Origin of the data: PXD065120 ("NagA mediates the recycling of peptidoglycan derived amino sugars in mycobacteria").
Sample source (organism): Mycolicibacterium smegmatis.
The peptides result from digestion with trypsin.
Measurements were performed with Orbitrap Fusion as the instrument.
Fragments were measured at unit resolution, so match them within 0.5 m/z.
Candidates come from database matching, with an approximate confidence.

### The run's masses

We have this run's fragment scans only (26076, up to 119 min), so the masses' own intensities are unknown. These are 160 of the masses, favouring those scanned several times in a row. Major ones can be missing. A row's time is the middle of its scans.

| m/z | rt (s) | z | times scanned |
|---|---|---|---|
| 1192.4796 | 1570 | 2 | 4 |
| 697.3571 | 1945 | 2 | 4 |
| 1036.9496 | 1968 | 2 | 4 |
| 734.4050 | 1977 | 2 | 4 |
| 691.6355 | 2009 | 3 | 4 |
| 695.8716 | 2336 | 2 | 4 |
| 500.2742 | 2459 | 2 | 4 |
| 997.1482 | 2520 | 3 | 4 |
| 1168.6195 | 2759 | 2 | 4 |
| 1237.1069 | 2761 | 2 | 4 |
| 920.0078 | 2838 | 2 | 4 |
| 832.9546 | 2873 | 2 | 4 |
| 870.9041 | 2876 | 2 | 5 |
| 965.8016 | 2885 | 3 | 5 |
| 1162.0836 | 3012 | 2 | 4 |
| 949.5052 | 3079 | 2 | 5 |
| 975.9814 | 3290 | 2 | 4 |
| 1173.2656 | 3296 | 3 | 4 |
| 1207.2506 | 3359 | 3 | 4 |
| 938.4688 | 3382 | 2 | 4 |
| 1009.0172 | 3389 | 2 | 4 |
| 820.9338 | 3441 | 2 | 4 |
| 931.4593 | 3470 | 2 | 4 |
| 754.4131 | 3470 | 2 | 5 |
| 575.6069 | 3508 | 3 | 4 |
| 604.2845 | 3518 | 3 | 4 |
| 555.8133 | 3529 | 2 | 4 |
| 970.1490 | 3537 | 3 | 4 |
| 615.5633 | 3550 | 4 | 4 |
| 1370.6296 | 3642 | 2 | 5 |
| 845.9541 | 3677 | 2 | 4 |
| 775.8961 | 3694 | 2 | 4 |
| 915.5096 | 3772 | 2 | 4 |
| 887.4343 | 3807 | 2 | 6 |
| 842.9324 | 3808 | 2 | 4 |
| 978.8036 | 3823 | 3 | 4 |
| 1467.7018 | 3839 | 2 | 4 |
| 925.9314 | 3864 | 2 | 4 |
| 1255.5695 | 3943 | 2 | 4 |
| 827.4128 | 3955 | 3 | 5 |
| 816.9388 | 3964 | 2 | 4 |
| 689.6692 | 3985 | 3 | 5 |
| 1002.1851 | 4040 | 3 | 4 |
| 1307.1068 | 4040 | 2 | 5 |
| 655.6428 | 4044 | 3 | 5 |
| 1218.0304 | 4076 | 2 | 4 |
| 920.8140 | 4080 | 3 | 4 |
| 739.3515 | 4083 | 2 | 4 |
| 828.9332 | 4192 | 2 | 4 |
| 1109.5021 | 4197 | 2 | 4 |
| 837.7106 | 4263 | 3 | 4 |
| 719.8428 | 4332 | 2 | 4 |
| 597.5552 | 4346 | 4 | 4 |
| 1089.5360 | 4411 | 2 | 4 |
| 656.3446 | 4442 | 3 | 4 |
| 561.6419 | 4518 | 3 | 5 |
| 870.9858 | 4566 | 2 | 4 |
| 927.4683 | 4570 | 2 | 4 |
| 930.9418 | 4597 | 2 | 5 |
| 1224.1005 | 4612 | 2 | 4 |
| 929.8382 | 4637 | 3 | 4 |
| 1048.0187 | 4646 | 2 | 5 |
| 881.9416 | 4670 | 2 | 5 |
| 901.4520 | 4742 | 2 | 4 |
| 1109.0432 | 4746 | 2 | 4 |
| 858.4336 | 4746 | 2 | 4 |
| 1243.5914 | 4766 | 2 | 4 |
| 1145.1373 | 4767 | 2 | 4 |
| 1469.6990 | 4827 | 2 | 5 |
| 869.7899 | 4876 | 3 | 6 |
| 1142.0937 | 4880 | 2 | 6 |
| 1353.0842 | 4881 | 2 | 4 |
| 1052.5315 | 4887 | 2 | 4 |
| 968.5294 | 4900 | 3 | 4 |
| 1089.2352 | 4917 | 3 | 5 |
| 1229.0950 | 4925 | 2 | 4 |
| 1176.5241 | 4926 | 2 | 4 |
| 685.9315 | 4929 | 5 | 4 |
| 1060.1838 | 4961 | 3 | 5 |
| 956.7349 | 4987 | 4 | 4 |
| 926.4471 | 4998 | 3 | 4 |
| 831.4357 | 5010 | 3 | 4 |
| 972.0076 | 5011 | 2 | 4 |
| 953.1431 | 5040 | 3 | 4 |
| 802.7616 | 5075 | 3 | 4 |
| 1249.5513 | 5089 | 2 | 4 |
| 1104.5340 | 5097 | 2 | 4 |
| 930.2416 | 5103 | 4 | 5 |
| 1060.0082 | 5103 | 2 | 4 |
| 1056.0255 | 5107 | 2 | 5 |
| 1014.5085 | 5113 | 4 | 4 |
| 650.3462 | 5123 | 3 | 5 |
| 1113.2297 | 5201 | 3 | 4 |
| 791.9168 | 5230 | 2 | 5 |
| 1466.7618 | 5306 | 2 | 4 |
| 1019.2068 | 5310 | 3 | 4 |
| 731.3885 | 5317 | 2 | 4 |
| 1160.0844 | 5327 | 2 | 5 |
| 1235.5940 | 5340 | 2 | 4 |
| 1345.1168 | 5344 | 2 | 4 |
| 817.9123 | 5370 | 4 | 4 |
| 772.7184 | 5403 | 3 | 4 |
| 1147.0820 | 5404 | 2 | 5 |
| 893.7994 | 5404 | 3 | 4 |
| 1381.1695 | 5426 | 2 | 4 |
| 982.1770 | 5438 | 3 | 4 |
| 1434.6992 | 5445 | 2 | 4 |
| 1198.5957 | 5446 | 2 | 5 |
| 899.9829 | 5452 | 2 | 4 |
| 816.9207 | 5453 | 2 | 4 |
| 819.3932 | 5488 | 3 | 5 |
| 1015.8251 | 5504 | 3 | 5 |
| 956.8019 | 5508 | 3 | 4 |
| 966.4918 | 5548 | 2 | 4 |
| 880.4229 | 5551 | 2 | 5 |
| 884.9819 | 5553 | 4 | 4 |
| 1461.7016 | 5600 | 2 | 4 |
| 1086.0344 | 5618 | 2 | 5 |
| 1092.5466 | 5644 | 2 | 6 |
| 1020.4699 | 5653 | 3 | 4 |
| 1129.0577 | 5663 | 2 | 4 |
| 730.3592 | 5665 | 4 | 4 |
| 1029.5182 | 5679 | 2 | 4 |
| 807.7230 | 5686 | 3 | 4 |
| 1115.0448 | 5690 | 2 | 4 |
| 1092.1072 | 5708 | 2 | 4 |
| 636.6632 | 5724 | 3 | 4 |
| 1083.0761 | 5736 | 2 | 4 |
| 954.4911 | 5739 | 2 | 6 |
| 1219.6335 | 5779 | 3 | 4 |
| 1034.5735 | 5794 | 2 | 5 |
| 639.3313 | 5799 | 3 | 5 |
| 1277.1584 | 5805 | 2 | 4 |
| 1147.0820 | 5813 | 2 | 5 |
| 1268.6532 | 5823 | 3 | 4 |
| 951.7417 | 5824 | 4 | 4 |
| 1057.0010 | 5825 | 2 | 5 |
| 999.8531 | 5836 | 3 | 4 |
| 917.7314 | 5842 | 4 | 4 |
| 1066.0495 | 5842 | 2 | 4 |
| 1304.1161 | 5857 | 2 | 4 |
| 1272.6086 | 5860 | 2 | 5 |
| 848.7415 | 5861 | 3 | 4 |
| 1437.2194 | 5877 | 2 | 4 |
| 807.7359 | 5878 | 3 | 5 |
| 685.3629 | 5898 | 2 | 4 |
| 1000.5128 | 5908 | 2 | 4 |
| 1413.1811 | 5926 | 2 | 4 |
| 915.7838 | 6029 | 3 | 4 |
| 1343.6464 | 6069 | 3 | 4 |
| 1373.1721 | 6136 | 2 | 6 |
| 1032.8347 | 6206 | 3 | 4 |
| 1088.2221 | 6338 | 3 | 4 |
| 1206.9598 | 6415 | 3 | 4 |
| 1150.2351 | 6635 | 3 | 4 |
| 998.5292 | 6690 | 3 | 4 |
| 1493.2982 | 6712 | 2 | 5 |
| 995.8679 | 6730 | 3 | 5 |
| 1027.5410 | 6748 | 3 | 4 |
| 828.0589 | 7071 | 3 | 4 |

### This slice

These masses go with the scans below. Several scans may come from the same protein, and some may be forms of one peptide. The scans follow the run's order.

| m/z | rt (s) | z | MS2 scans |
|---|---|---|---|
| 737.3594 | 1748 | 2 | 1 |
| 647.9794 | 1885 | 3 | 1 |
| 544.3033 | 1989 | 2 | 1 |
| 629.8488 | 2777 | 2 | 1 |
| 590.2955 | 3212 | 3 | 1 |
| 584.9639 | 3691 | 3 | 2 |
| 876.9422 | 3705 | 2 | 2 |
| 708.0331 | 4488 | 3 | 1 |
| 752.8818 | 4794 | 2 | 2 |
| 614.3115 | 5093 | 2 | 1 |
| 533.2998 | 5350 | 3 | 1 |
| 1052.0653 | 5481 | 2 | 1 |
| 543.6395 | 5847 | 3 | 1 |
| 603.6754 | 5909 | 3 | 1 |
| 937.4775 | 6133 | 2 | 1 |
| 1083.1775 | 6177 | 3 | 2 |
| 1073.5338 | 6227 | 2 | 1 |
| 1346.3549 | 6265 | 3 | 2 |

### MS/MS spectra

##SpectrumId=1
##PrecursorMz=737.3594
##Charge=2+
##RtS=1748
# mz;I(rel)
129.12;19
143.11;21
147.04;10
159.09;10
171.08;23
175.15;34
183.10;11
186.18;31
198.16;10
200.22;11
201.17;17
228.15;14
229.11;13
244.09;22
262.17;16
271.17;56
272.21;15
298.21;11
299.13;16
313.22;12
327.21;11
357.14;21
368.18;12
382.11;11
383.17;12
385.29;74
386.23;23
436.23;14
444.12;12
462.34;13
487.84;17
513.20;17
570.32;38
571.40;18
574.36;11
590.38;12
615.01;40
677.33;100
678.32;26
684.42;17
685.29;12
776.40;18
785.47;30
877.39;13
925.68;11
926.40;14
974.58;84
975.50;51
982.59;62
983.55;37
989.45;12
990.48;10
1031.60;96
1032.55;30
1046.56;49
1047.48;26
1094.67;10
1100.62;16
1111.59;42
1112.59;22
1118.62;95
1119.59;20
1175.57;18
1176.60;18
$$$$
Matched peaks:
175.15,y1 +R
385.29,y3 +PL
513.20,y4 +Q
570.32,y5 +G
684.42,y6 +N
785.47,y7 +T
989.45,y9 +GM[+15.9949]
1046.56,y10 +G
1175.57,y11 +E
129.12,b2 +AG
186.18,b3 +G
299.13,b4 +L
271.17,a4 or y2-NH3
386.23,y3 isotope
571.40,y5 isotope
990.48,y9 isotope
1047.48,y10 isotope
Leading candidate: AGGLEGGM[+15.9949]TNGQPLR
Confidence in the match: almost certain, 99%
From: Chorismate synthase (aroC, A0QWQ9)

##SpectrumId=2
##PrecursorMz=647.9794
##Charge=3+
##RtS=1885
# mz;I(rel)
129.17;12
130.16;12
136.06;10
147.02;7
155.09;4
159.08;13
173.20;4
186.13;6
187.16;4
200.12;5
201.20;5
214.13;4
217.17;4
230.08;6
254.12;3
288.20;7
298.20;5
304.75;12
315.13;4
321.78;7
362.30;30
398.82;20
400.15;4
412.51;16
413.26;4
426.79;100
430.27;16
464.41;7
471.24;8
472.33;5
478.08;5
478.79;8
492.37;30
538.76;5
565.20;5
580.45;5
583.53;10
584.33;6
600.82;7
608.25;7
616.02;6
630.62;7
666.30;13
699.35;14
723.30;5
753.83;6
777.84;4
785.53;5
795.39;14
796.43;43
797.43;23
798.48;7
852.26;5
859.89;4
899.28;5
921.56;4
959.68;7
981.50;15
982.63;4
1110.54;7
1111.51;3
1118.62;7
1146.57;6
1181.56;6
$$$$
Matched peaks:
430.27,y4
699.35,y7 +GPD
796.43,y8 +P
398.82,y8++
214.13,b2 +RG
400.15,b4 +SV
471.24,b5 +A
608.25,b6 +H
304.75,b6++
723.30,b7 +D
362.30,b7++
852.26,b8 +E
426.79,b8++
492.37,b9++ +M
1146.57,b10 +Y
785.53,b15++
413.26,y4-NH3
129.17,a1
186.13,a2
136.06,Imm-Y
797.43,y8 isotope
Leading candidate: RGSVAHDEMYPGPDGVVR
Confidence in the match: almost certain, 99%
From: Chorismate synthase (aroC, A0QWQ9)

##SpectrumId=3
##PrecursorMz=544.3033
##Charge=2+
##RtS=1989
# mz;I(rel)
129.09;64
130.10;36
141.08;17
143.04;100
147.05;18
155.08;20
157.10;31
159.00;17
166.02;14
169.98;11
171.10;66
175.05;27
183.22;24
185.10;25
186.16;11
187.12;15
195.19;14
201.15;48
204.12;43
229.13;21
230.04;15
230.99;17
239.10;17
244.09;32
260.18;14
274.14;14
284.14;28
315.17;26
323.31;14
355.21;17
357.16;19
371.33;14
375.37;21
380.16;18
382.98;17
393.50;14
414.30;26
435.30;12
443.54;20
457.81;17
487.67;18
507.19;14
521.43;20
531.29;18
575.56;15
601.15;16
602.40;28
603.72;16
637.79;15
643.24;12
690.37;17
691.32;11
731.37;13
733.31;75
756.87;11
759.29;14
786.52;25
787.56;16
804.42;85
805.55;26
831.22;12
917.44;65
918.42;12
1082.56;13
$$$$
Matched peaks:
147.05,y1 +K
260.18,y2 +L
733.31,y6
804.42,y7 +A
917.44,y8 +I
171.10,b2 +AV
284.14,b3 +I
355.21,b4 +A
129.09,y1-H2O
143.04,a2
805.55,y7 isotope
918.42,y8 isotope
Leading candidate: AVIATEDQLK
Confidence in the match: almost certain, 99%
From: ESX-1 secretion-associated protein EspK (MSMEG_0071, A0QNK1)

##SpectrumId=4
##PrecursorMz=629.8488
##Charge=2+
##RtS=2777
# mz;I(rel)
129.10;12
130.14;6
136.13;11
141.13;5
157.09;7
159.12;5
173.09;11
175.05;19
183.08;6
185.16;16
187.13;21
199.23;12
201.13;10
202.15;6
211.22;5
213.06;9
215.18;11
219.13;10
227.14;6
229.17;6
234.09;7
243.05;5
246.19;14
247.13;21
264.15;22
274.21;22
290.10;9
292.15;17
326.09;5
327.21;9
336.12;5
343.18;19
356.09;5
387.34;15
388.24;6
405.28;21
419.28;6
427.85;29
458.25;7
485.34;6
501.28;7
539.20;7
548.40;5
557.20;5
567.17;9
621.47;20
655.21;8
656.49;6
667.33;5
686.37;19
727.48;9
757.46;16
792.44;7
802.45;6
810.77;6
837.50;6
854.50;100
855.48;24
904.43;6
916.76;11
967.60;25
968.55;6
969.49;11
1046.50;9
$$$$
Matched peaks:
175.05,y1 +R
387.34,y3 +VL
501.28,y4 +N
686.37,y6 +GQ
757.46,y7 +A
854.50,y8 +P
427.85,y8++
967.60,y9 +L
292.15,b2 +QY
405.28,b3 +L
157.09,y1-H2O
837.50,y8-NH3
274.21,b2-H2O
485.34,b4-NH3
264.15,a2
136.13,Imm-Y
855.48,y8 isotope
968.55,y9 isotope
Leading candidate: QYLPAGQNVLR
Confidence in the match: almost certain, 99%
From: Uracil-DNA glycosylase (ung, A0QV01)

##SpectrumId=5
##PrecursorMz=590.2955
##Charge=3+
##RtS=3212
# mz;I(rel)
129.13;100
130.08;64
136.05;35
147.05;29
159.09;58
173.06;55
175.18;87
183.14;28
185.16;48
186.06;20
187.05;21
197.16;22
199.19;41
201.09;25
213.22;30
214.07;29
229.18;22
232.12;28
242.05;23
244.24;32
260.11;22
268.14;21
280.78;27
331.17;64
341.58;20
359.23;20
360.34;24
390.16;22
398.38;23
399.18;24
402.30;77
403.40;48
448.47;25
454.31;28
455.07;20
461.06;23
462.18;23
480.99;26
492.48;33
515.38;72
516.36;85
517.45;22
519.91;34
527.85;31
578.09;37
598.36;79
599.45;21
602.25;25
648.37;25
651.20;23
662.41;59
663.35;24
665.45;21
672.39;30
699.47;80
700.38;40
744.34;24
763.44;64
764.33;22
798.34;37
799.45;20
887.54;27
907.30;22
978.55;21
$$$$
Matched peaks:
175.18,y1 +R
331.17,y3 +GV
402.30,y4 +A
515.38,y5 +L
662.41,y6 +M[+15.9949]
763.44,y7 +T
260.11,b2 +MK
907.30,b7
454.31,b7++
798.34,b14++
232.12,a2
390.16,b6++ or b3-NH3
663.35,y6 isotope
764.33,y7 isotope
Leading candidate: MKFEQDQVTM[+15.9949]LAGVR
Confidence in the match: almost certain, 99%
From: Chorismate synthase (aroC, A0QWQ9)

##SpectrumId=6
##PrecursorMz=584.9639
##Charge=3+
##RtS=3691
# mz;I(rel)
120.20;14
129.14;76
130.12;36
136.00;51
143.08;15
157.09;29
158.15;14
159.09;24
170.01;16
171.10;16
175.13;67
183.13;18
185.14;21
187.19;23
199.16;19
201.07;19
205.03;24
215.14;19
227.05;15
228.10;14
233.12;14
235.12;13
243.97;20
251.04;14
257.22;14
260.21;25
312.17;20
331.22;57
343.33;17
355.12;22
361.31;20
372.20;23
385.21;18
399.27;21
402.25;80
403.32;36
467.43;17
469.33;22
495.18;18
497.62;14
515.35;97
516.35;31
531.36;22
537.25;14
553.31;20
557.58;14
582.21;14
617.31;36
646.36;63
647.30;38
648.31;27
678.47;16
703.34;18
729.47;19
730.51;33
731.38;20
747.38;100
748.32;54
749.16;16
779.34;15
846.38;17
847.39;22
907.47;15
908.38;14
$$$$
Relative to scan 5, the neutral mass is about 15.99 Da lighter. Recurring here: that scan's b2, b7, y1, y3, y4 and y5. Shifted by that mass: that scan's y6 to 646.36.
Matched peaks:
175.13,y1 +R
331.22,y3 +GV
402.25,y4 +A
515.35,y5 +L
646.36,y6 +M
260.21,b2 +MK
779.34,b6
907.47,b7 +Q
157.09,y1-H2O
385.21,y4-NH3
747.38,y7 or y13++
120.20,Imm-F
516.35,y5 isotope
Leading candidate: MKFEQDQVTMLAGVR
Confidence in the match: almost certain, 99%
From: Chorismate synthase (aroC, A0QWQ9)

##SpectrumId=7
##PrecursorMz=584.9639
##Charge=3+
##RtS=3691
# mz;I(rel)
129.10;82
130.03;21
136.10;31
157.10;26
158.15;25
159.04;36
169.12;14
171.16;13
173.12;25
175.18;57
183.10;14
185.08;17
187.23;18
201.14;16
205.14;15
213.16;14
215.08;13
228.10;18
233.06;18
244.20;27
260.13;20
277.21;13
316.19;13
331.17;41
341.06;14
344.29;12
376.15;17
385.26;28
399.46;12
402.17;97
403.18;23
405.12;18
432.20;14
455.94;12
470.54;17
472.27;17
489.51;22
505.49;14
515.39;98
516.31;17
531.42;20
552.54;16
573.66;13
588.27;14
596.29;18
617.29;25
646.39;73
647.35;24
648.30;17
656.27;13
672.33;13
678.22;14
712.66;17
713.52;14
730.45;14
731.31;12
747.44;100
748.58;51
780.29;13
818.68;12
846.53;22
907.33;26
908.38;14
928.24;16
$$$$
Same precursor as scan 6 and at about the same time. Shared peaks include that scan's b2, b7, y1, y3, y4, y5 and y6.
Matched peaks:
175.18,y1 +R
331.17,y3 +GV
402.17,y4 +A
515.39,y5 +L
646.39,y6 +M
846.53,y8 +VT
260.13,b2 +MK
907.33,b7
157.10,y1-H2O
385.26,y4-NH3
730.45,y7-NH3
747.44,y7 or y13++
403.18,y4 isotope
516.31,y5 isotope
908.38,b7 isotope
Leading candidate: MKFEQDQVTMLAGVR
Confidence in the match: almost certain, 99%
From: Chorismate synthase (aroC, A0QWQ9)

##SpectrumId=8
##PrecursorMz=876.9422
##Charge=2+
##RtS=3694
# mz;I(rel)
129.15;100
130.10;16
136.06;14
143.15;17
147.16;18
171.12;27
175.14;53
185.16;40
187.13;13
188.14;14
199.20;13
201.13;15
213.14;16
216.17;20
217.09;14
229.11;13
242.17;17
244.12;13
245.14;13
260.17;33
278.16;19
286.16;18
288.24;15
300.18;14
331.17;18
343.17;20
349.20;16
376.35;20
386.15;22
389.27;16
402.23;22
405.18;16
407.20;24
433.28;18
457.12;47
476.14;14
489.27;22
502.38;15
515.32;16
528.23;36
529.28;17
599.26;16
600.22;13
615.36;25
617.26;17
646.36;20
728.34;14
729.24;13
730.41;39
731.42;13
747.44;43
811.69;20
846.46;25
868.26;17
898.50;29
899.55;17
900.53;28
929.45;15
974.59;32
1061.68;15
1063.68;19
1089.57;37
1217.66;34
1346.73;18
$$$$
Same neutral mass as scan 6, in a different charge state and at about the same time. Recurring here: scan 6's b2, y1, y3, y4, y5 and y6.
Matched peaks:
175.14,y1 +R
331.17,y3 +GV
402.23,y4 +A
515.32,y5 +L
646.36,y6 +M
747.44,y7 +T
846.46,y8 +V
974.59,y9 +Q
1089.57,y10 +D
1217.66,y11 +Q
1346.73,y12 +E
811.69,y14++ +KF
260.17,b2 +MK
407.20,b3 +F
730.41,y7-NH3
242.17,b2-H2O
389.27,b3-H2O
731.42,y7-NH3 isotope
Leading candidate: MKFEQDQVTMLAGVR
Confidence in the match: almost certain, 99%
From: Chorismate synthase (aroC, A0QWQ9)

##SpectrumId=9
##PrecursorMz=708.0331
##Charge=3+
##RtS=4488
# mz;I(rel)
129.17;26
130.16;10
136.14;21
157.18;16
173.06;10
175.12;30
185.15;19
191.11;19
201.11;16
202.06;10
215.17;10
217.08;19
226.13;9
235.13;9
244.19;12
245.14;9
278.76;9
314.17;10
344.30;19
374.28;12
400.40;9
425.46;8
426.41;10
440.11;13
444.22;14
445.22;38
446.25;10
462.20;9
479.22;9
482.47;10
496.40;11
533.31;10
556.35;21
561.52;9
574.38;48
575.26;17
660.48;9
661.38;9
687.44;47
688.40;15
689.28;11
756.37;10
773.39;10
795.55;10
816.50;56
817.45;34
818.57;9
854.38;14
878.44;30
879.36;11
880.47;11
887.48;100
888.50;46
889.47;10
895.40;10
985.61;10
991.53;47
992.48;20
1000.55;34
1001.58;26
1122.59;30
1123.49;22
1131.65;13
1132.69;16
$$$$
Matched peaks:
175.12,y1 +R
374.28,y3 +AK
445.22,y4 +A
574.38,y5 +E
687.44,y6 +I
344.30,y6++
816.50,y7 +E
887.48,y8 +A
1000.55,y9 +I
1131.65,y10 +M
795.55,y14++
462.20,b4
533.31,b5 +A
878.44,b8 +SEE
991.53,b9 +L
496.40,b9++
1122.59,b10 +M
157.18,y1-H2O
556.35,y5-H2O
201.11,b2-H2O
191.11,a2
444.22,b4-H2O or y8++
446.25,y4 isotope
575.26,y5 isotope
688.40,y6 isotope
817.45,y7 isotope
879.36,b8 isotope
888.50,y8 isotope
992.48,b9 isotope
1001.58,y9 isotope
1123.49,b10 isotope
Leading candidate: AFDKASEELMIAEIEAAKR
Confidence in the match: almost certain, 99%
From: Chorismate synthase (aroC, A0QWQ9)

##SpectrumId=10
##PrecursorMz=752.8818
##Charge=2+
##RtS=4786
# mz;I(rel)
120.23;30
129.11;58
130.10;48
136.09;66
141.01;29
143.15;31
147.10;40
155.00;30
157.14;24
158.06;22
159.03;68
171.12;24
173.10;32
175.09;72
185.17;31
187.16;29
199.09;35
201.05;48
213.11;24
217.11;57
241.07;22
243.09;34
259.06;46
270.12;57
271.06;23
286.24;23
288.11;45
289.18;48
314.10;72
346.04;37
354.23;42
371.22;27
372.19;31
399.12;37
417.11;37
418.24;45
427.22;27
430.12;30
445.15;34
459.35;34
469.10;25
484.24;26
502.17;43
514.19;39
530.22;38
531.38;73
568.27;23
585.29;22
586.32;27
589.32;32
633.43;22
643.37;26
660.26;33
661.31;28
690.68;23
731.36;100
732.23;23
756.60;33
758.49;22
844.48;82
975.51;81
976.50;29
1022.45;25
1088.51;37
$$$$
Matched peaks:
147.10,y1 +K
289.18,y3 +AA
418.24,y4 +E
531.38,y5 +I
660.26,y6 +E
731.36,y7 +A
844.48,y8 +I
975.51,y9 +M
1088.51,y10 +L
159.03,b2 +AS
288.11,b3 +E
417.11,b4 +E
530.22,b5 +L
661.31,b6 +M
129.11,y1-H2O
141.01,b2-H2O
270.12,b3-H2O
399.12,b4-H2O
643.37,y6-NH3 or b6-H2O
732.23,y7 isotope
976.50,y9 isotope
Leading candidate: ASEELMIAEIEAAK
Confidence in the match: almost certain, 99%
From: Chorismate synthase (aroC, A0QWQ9)

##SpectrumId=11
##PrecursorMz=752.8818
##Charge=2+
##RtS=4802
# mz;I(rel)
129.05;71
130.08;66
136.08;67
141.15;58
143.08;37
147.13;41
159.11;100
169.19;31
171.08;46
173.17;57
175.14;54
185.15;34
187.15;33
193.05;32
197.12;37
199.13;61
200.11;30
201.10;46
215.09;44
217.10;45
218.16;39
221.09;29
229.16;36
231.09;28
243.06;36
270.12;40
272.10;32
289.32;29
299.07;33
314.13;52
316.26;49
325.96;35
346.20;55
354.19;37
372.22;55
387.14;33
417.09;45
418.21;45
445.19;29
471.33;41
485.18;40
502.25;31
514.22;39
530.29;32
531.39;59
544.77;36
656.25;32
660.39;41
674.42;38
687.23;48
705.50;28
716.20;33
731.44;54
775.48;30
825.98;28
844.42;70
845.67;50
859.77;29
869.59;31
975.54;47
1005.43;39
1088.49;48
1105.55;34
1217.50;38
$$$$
The same precursor as scan 10 and at about the same time. The peaks in common include that scan's y3, y4, y5, y6, y7, y8, y9 and y10.
Matched peaks:
147.13,y1 +K
289.32,y3 +AA
418.21,y4 +E
531.39,y5 +I
660.39,y6 +E
731.44,y7 +A
844.42,y8 +I
975.54,y9 +M
1088.49,y10 +L
1217.50,y11 +E
159.11,b2 +AS
417.09,b4 +EE
530.29,b5 +L
129.05,y1-H2O
141.15,b2-H2O
270.12,b3-H2O
Leading candidate: ASEELMIAEIEAAK
Confidence in the match: almost certain, 99%
From: Chorismate synthase (aroC, A0QWQ9)

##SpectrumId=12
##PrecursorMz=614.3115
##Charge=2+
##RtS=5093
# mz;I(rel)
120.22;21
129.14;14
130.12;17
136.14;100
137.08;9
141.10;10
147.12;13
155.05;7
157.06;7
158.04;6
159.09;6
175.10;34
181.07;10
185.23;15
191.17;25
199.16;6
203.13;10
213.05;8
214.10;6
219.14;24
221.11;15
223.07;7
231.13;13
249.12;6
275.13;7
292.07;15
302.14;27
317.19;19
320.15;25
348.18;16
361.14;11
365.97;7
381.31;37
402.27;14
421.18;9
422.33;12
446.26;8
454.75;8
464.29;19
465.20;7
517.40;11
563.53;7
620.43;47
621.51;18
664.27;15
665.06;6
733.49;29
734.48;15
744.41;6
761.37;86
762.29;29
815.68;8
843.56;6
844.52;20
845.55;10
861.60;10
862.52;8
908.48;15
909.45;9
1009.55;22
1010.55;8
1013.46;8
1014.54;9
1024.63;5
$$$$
Matched peaks:
175.10,y1 +R
402.27,y3 +QV
517.40,y4 +D
664.27,y5 +F
761.37,y6 +P
381.31,y6++
908.48,y7 +F
454.75,y7++
1009.55,y8 +T
219.14,b2 +AF
320.15,b3 +T
157.06,y1-H2O
744.41,y6-NH3
302.14,b3-H2O
191.17,a2
292.07,a3
120.22,Imm-F
762.29,y6 isotope
909.45,y7 isotope
1010.55,y8 isotope
Leading candidate: AFTFPFDQVR
Confidence in the match: almost certain, 99%
From: Uracil-DNA glycosylase (ung, A0QV01)

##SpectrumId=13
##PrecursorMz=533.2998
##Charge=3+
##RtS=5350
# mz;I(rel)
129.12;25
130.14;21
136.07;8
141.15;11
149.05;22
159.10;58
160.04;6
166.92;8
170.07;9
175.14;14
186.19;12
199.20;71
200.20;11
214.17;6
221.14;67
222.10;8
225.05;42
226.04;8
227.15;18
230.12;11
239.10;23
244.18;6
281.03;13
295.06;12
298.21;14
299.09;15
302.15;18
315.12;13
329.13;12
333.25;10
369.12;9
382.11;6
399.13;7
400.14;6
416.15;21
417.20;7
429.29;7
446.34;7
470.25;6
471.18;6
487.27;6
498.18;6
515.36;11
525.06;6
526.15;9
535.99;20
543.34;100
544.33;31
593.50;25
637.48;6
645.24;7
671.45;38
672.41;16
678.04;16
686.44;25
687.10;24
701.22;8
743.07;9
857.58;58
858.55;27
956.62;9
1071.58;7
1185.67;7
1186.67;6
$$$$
Matched peaks:
175.14,y1 +R
333.25,y3 +AS
446.34,y4 +L
543.34,y5 +P
671.45,y6 +K
857.58,y7 +W
956.62,y8 +V
535.99,y9++ +N
1185.67,y10 +D
593.50,y10++
686.44,y11++ +W
743.07,y12++ +L
227.15,b2 +LL
244.18,y2-H2O
315.12,y3-H2O
199.20,a2
159.10,Imm-W
544.33,y5 isotope
672.41,y6 isotope
858.55,y7 isotope
Leading candidate: LLWDNVWKPLASR
Confidence in the match: almost certain, 99%
From: ESX-1 secretion-associated protein EspK (MSMEG_0071, A0QNK1)

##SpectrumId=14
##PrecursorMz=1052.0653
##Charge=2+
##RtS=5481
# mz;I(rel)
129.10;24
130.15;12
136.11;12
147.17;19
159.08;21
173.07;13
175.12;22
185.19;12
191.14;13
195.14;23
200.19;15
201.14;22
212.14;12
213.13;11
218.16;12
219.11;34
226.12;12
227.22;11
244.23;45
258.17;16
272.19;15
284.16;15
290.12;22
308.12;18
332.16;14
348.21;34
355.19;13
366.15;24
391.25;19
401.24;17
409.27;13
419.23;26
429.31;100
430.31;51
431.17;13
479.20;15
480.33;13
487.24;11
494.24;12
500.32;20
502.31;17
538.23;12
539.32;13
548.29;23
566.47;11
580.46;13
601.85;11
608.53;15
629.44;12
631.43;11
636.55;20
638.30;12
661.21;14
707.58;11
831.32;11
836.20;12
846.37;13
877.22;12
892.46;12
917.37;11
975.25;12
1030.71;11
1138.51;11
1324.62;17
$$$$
Matched peaks:
147.17,y1 +K
244.23,y2 +P
430.31,y3 +W
831.32,y7
629.44,y11++
195.14,b2 +HG
308.12,b3 +L
409.27,b4 +T
1030.71,b11
129.10,y1-H2O
226.12,y2-H2O
290.12,b3-H2O
391.25,b4-H2O
159.08,Imm-W
431.17,y3 isotope
Leading candidate: HGLTLGGPIAIEIGNTEWPK
Confidence in the match: almost certain, 99%
From: Chorismate synthase (aroC, A0QWQ9)

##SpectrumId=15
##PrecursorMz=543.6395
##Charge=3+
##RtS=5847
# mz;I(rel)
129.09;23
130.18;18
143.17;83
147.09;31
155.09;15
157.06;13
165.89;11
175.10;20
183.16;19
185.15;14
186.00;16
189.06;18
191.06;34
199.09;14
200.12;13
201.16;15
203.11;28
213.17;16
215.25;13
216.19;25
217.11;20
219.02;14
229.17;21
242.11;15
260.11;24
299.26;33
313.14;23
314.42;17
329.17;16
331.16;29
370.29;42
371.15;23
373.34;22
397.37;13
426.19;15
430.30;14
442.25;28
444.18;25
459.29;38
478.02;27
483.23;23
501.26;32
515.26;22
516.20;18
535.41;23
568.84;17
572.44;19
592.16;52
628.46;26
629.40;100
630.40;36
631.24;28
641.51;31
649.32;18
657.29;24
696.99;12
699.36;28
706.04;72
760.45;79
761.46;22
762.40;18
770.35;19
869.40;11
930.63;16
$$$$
Matched peaks:
147.09,y1 +K
260.11,y2 +I
331.16,y3 +A
459.29,y4 +Q
572.44,y5 +I
629.40,y6 +G
760.45,y7 +M
430.30,y8++ +V
930.63,y9 +A
657.29,y13++
229.17,b2 +LD
444.18,b4 +SQ
628.46,b6 +LA
699.36,b7 +A
770.35,b8 +A
869.40,b9 +V
129.09,y1-H2O
442.25,y4-NH3
201.16,a2
426.19,b4-H2O or b9-H2O++
501.26,y10++ or b10++
630.40,y6 isotope
761.46,y7 isotope
Leading candidate: LDSQLAAAVMGIQAIK
Confidence in the match: almost certain, 99%
From: Chorismate synthase (aroC, A0QWQ9)

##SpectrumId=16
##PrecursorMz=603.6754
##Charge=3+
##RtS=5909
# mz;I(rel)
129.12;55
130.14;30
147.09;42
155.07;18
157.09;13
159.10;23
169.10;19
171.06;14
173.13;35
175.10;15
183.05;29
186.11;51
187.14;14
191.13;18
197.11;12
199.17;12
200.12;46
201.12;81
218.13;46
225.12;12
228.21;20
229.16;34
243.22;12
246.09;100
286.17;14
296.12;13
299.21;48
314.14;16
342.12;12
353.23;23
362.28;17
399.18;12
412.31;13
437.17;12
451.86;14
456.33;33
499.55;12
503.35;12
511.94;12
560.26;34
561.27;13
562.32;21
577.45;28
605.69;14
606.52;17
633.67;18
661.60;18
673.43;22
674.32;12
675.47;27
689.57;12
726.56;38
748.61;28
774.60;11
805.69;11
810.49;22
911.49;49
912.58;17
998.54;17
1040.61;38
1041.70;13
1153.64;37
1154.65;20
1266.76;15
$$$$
Matched peaks:
147.09,y1 +K
362.28,y4 +GAS
562.32,y6 +SI
675.47,y7 +I
774.60,y8 +V
911.49,y9 +H
456.33,y9++
998.54,y10 +S
748.61,y15++
201.12,b2 +EA
314.14,b3 +L
129.12,y1-H2O
183.05,b2-H2O
296.12,b3-H2O
353.23,b4-H2O
173.13,a2
286.17,a3
499.55,y15+++ or y10++
912.58,y9 isotope
Leading candidate: EALGVEVLSHVISIGASK
Confidence in the match: almost certain, 98%
From: Chorismate synthase (aroC, A0QWQ9)

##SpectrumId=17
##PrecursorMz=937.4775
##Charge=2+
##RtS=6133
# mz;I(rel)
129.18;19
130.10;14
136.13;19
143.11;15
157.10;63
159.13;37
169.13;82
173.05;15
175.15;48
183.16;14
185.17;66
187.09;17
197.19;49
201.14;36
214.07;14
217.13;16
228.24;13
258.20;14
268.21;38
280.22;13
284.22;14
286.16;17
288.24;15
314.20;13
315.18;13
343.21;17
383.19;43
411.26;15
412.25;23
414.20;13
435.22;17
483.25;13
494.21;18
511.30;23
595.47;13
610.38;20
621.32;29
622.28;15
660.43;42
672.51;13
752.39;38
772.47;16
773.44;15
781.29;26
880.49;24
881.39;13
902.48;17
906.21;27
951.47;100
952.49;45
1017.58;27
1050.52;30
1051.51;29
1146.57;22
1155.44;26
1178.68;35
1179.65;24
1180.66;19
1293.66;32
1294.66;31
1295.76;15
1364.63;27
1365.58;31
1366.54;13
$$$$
Matched peaks:
175.15,y1 +R
288.24,y2 +L
435.22,y3 +F
621.32,y5 +GE
752.39,y6 +M
880.49,y7 +Q
951.47,y8 +A
1050.52,y9 +V
1178.68,y10 +Q
1293.66,y11 +D
1364.63,y12 +A
185.17,b2 +AL
314.20,b3 +E
411.26,b4 +P
157.10,a2
286.16,a3
622.28,y5 isotope
881.39,y7 isotope
952.49,y8 isotope
1179.65,y10 isotope
1294.66,y11 isotope
Leading candidate: ALEPVADQVAQMGEFLR
Confidence in the match: almost certain, 99%
From: Uracil-DNA glycosylase (ung, A0QV01)

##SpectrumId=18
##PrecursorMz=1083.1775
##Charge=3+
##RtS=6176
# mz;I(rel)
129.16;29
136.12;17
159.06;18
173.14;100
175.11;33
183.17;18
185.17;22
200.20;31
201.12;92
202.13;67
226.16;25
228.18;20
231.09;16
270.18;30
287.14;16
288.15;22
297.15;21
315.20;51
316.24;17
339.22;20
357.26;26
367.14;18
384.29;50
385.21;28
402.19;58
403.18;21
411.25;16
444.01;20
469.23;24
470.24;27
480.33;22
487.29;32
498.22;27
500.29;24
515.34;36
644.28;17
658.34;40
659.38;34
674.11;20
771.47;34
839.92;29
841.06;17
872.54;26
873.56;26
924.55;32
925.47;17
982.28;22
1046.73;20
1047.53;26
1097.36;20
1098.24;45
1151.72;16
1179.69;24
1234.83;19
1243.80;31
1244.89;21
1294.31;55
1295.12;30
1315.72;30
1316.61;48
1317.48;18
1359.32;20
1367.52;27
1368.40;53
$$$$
Matched peaks:
175.11,y1 +R
658.34,y5
872.54,y7 +LT
1315.72,y12
924.55,y17++
982.28,y18++ +D
1046.73,y19++ +E
1097.36,y20++ +T
1367.52,y24++
201.12,b2 +SL
288.15,b3 +S
402.19,b4 +N
515.34,b5 +I
287.14,y2-NH3
357.26,y3-H2O
183.17,b2-H2O
270.18,b3-H2O
498.22,b5-NH3
644.28,b6-H2O
1179.69,b22-H2O++
173.14,a2
487.29,a5
136.12,Imm-Y
159.06,Imm-W
403.18,b4 isotope
Leading candidate: SLSNIFTEYTEDLGHPQPSSGDLTPWAER
Confidence in the match: highly likely, 90%
From: Uracil-DNA glycosylase (ung, A0QV01)

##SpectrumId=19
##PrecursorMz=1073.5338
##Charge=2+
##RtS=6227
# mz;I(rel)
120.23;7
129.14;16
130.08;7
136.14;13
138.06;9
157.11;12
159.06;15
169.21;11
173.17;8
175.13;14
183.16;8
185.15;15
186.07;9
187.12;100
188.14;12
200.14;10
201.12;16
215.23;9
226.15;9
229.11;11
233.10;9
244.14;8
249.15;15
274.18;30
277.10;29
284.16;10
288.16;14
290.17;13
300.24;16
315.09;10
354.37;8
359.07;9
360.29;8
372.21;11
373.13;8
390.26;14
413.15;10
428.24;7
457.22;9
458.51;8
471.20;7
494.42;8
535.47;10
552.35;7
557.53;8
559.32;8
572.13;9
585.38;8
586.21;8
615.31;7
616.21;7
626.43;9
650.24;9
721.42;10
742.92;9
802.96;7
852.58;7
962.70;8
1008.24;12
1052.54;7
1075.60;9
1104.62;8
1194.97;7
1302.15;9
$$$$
Matched peaks:
187.12,y2 +PA
274.18,y3 +S
458.51,y5 +AL
277.10,b2 +EF
390.26,b3 +I
169.21,y2-H2O
626.43,y7-H2O
372.21,b3-H2O
535.47,b4-H2O
721.42,b5-H2O
249.15,a2
1075.60,a8
120.23,Imm-F
136.14,Imm-Y
159.06,Imm-W
Leading candidate: EFIYWQHVGQLTADALSPA
Confidence in the match: highly likely, 90%
From: ESX-1 secretion-associated protein EspK (MSMEG_0071, A0QNK1)

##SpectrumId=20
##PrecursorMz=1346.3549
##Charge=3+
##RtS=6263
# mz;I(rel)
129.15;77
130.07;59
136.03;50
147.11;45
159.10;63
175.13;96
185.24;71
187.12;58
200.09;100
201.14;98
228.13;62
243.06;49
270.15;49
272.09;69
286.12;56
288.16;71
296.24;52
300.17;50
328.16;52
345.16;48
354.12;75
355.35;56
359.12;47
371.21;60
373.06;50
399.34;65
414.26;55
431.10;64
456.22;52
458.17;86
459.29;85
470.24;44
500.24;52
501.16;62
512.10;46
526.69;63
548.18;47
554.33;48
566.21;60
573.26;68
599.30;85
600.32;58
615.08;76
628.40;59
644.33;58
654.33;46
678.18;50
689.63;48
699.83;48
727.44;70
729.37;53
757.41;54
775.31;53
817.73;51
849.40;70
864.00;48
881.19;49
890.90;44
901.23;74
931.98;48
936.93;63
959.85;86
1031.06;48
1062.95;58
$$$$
Matched peaks:
175.13,y1 +R
458.17,y4 +SPV
573.26,y5 +D
470.24,b5
599.30,b6 +E
286.12,a3
371.21,y3 or b4
136.03,Imm-Y
Leading candidate: EALGVEVLSHVISIGASKPYDGPAPQFSDLSAIDDSPVR
Confidence in the match: highly likely, 90%
From: Chorismate synthase (aroC, A0QWQ9)

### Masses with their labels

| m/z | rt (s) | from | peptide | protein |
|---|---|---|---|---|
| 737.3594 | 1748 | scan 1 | AGGLEGGM[+15.9949]TNGQPLR | aroC |
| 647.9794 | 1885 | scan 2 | RGSVAHDEMYPGPDGVVR | aroC |
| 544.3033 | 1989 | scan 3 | AVIATEDQLK | ESX-1 secretion-associated protein EspK (A0QNK1) |
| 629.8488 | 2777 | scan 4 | QYLPAGQNVLR | ung |
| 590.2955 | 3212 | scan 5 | MKFEQDQVTM[+15.9949]LAGVR | aroC |
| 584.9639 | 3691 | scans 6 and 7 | MKFEQDQVTMLAGVR | aroC |
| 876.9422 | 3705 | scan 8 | MKFEQDQVTMLAGVR | aroC |
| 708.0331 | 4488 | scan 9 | AFDKASEELMIAEIEAAKR | aroC |
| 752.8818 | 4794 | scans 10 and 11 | ASEELMIAEIEAAK | aroC |
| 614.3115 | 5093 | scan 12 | AFTFPFDQVR | ung |
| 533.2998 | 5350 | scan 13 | LLWDNVWKPLASR | ESX-1 secretion-associated protein EspK (A0QNK1) |
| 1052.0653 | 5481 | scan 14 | HGLTLGGPIAIEIGNTEWPK | aroC |
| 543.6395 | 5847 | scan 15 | LDSQLAAAVMGIQAIK | aroC |
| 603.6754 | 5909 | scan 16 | EALGVEVLSHVISIGASK | aroC |
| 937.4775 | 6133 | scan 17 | ALEPVADQVAQMGEFLR | ung |
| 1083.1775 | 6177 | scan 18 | SLSNIFTEYTEDLGHPQPSSGDLTPWAER | ung |
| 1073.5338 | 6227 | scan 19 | EFIYWQHVGQLTADALSPA | ESX-1 secretion-associated protein EspK (A0QNK1) |
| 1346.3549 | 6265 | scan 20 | EALGVEVLSHVISIGASKPYDGPAPQFSDLSAIDDSPVR | aroC |

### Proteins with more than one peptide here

- Scans 1, 2, 5, 6, 7, 8, 9, 10, 11, 14, 15, 16 and 20: 9 peptides of Chorismate synthase (aroC, A0QWQ9). These scans cover residues 50-84, 156-213, 243-258, 272-289 and 294-308 of its 399 residues.
- Scans 3, 13 and 19: 3 peptides of ESX-1 secretion-associated protein EspK (MSMEG_0071, A0QNK1). These scans cover residues 607-616, 683-695 and 737-755 of its 755 residues.
- Scans 4, 12, 17 and 18: 4 peptides of Uracil-DNA glycosylase (ung, A0QV01). These scans cover residues 17-33, 41-61 and 93-121 of its 227 residues.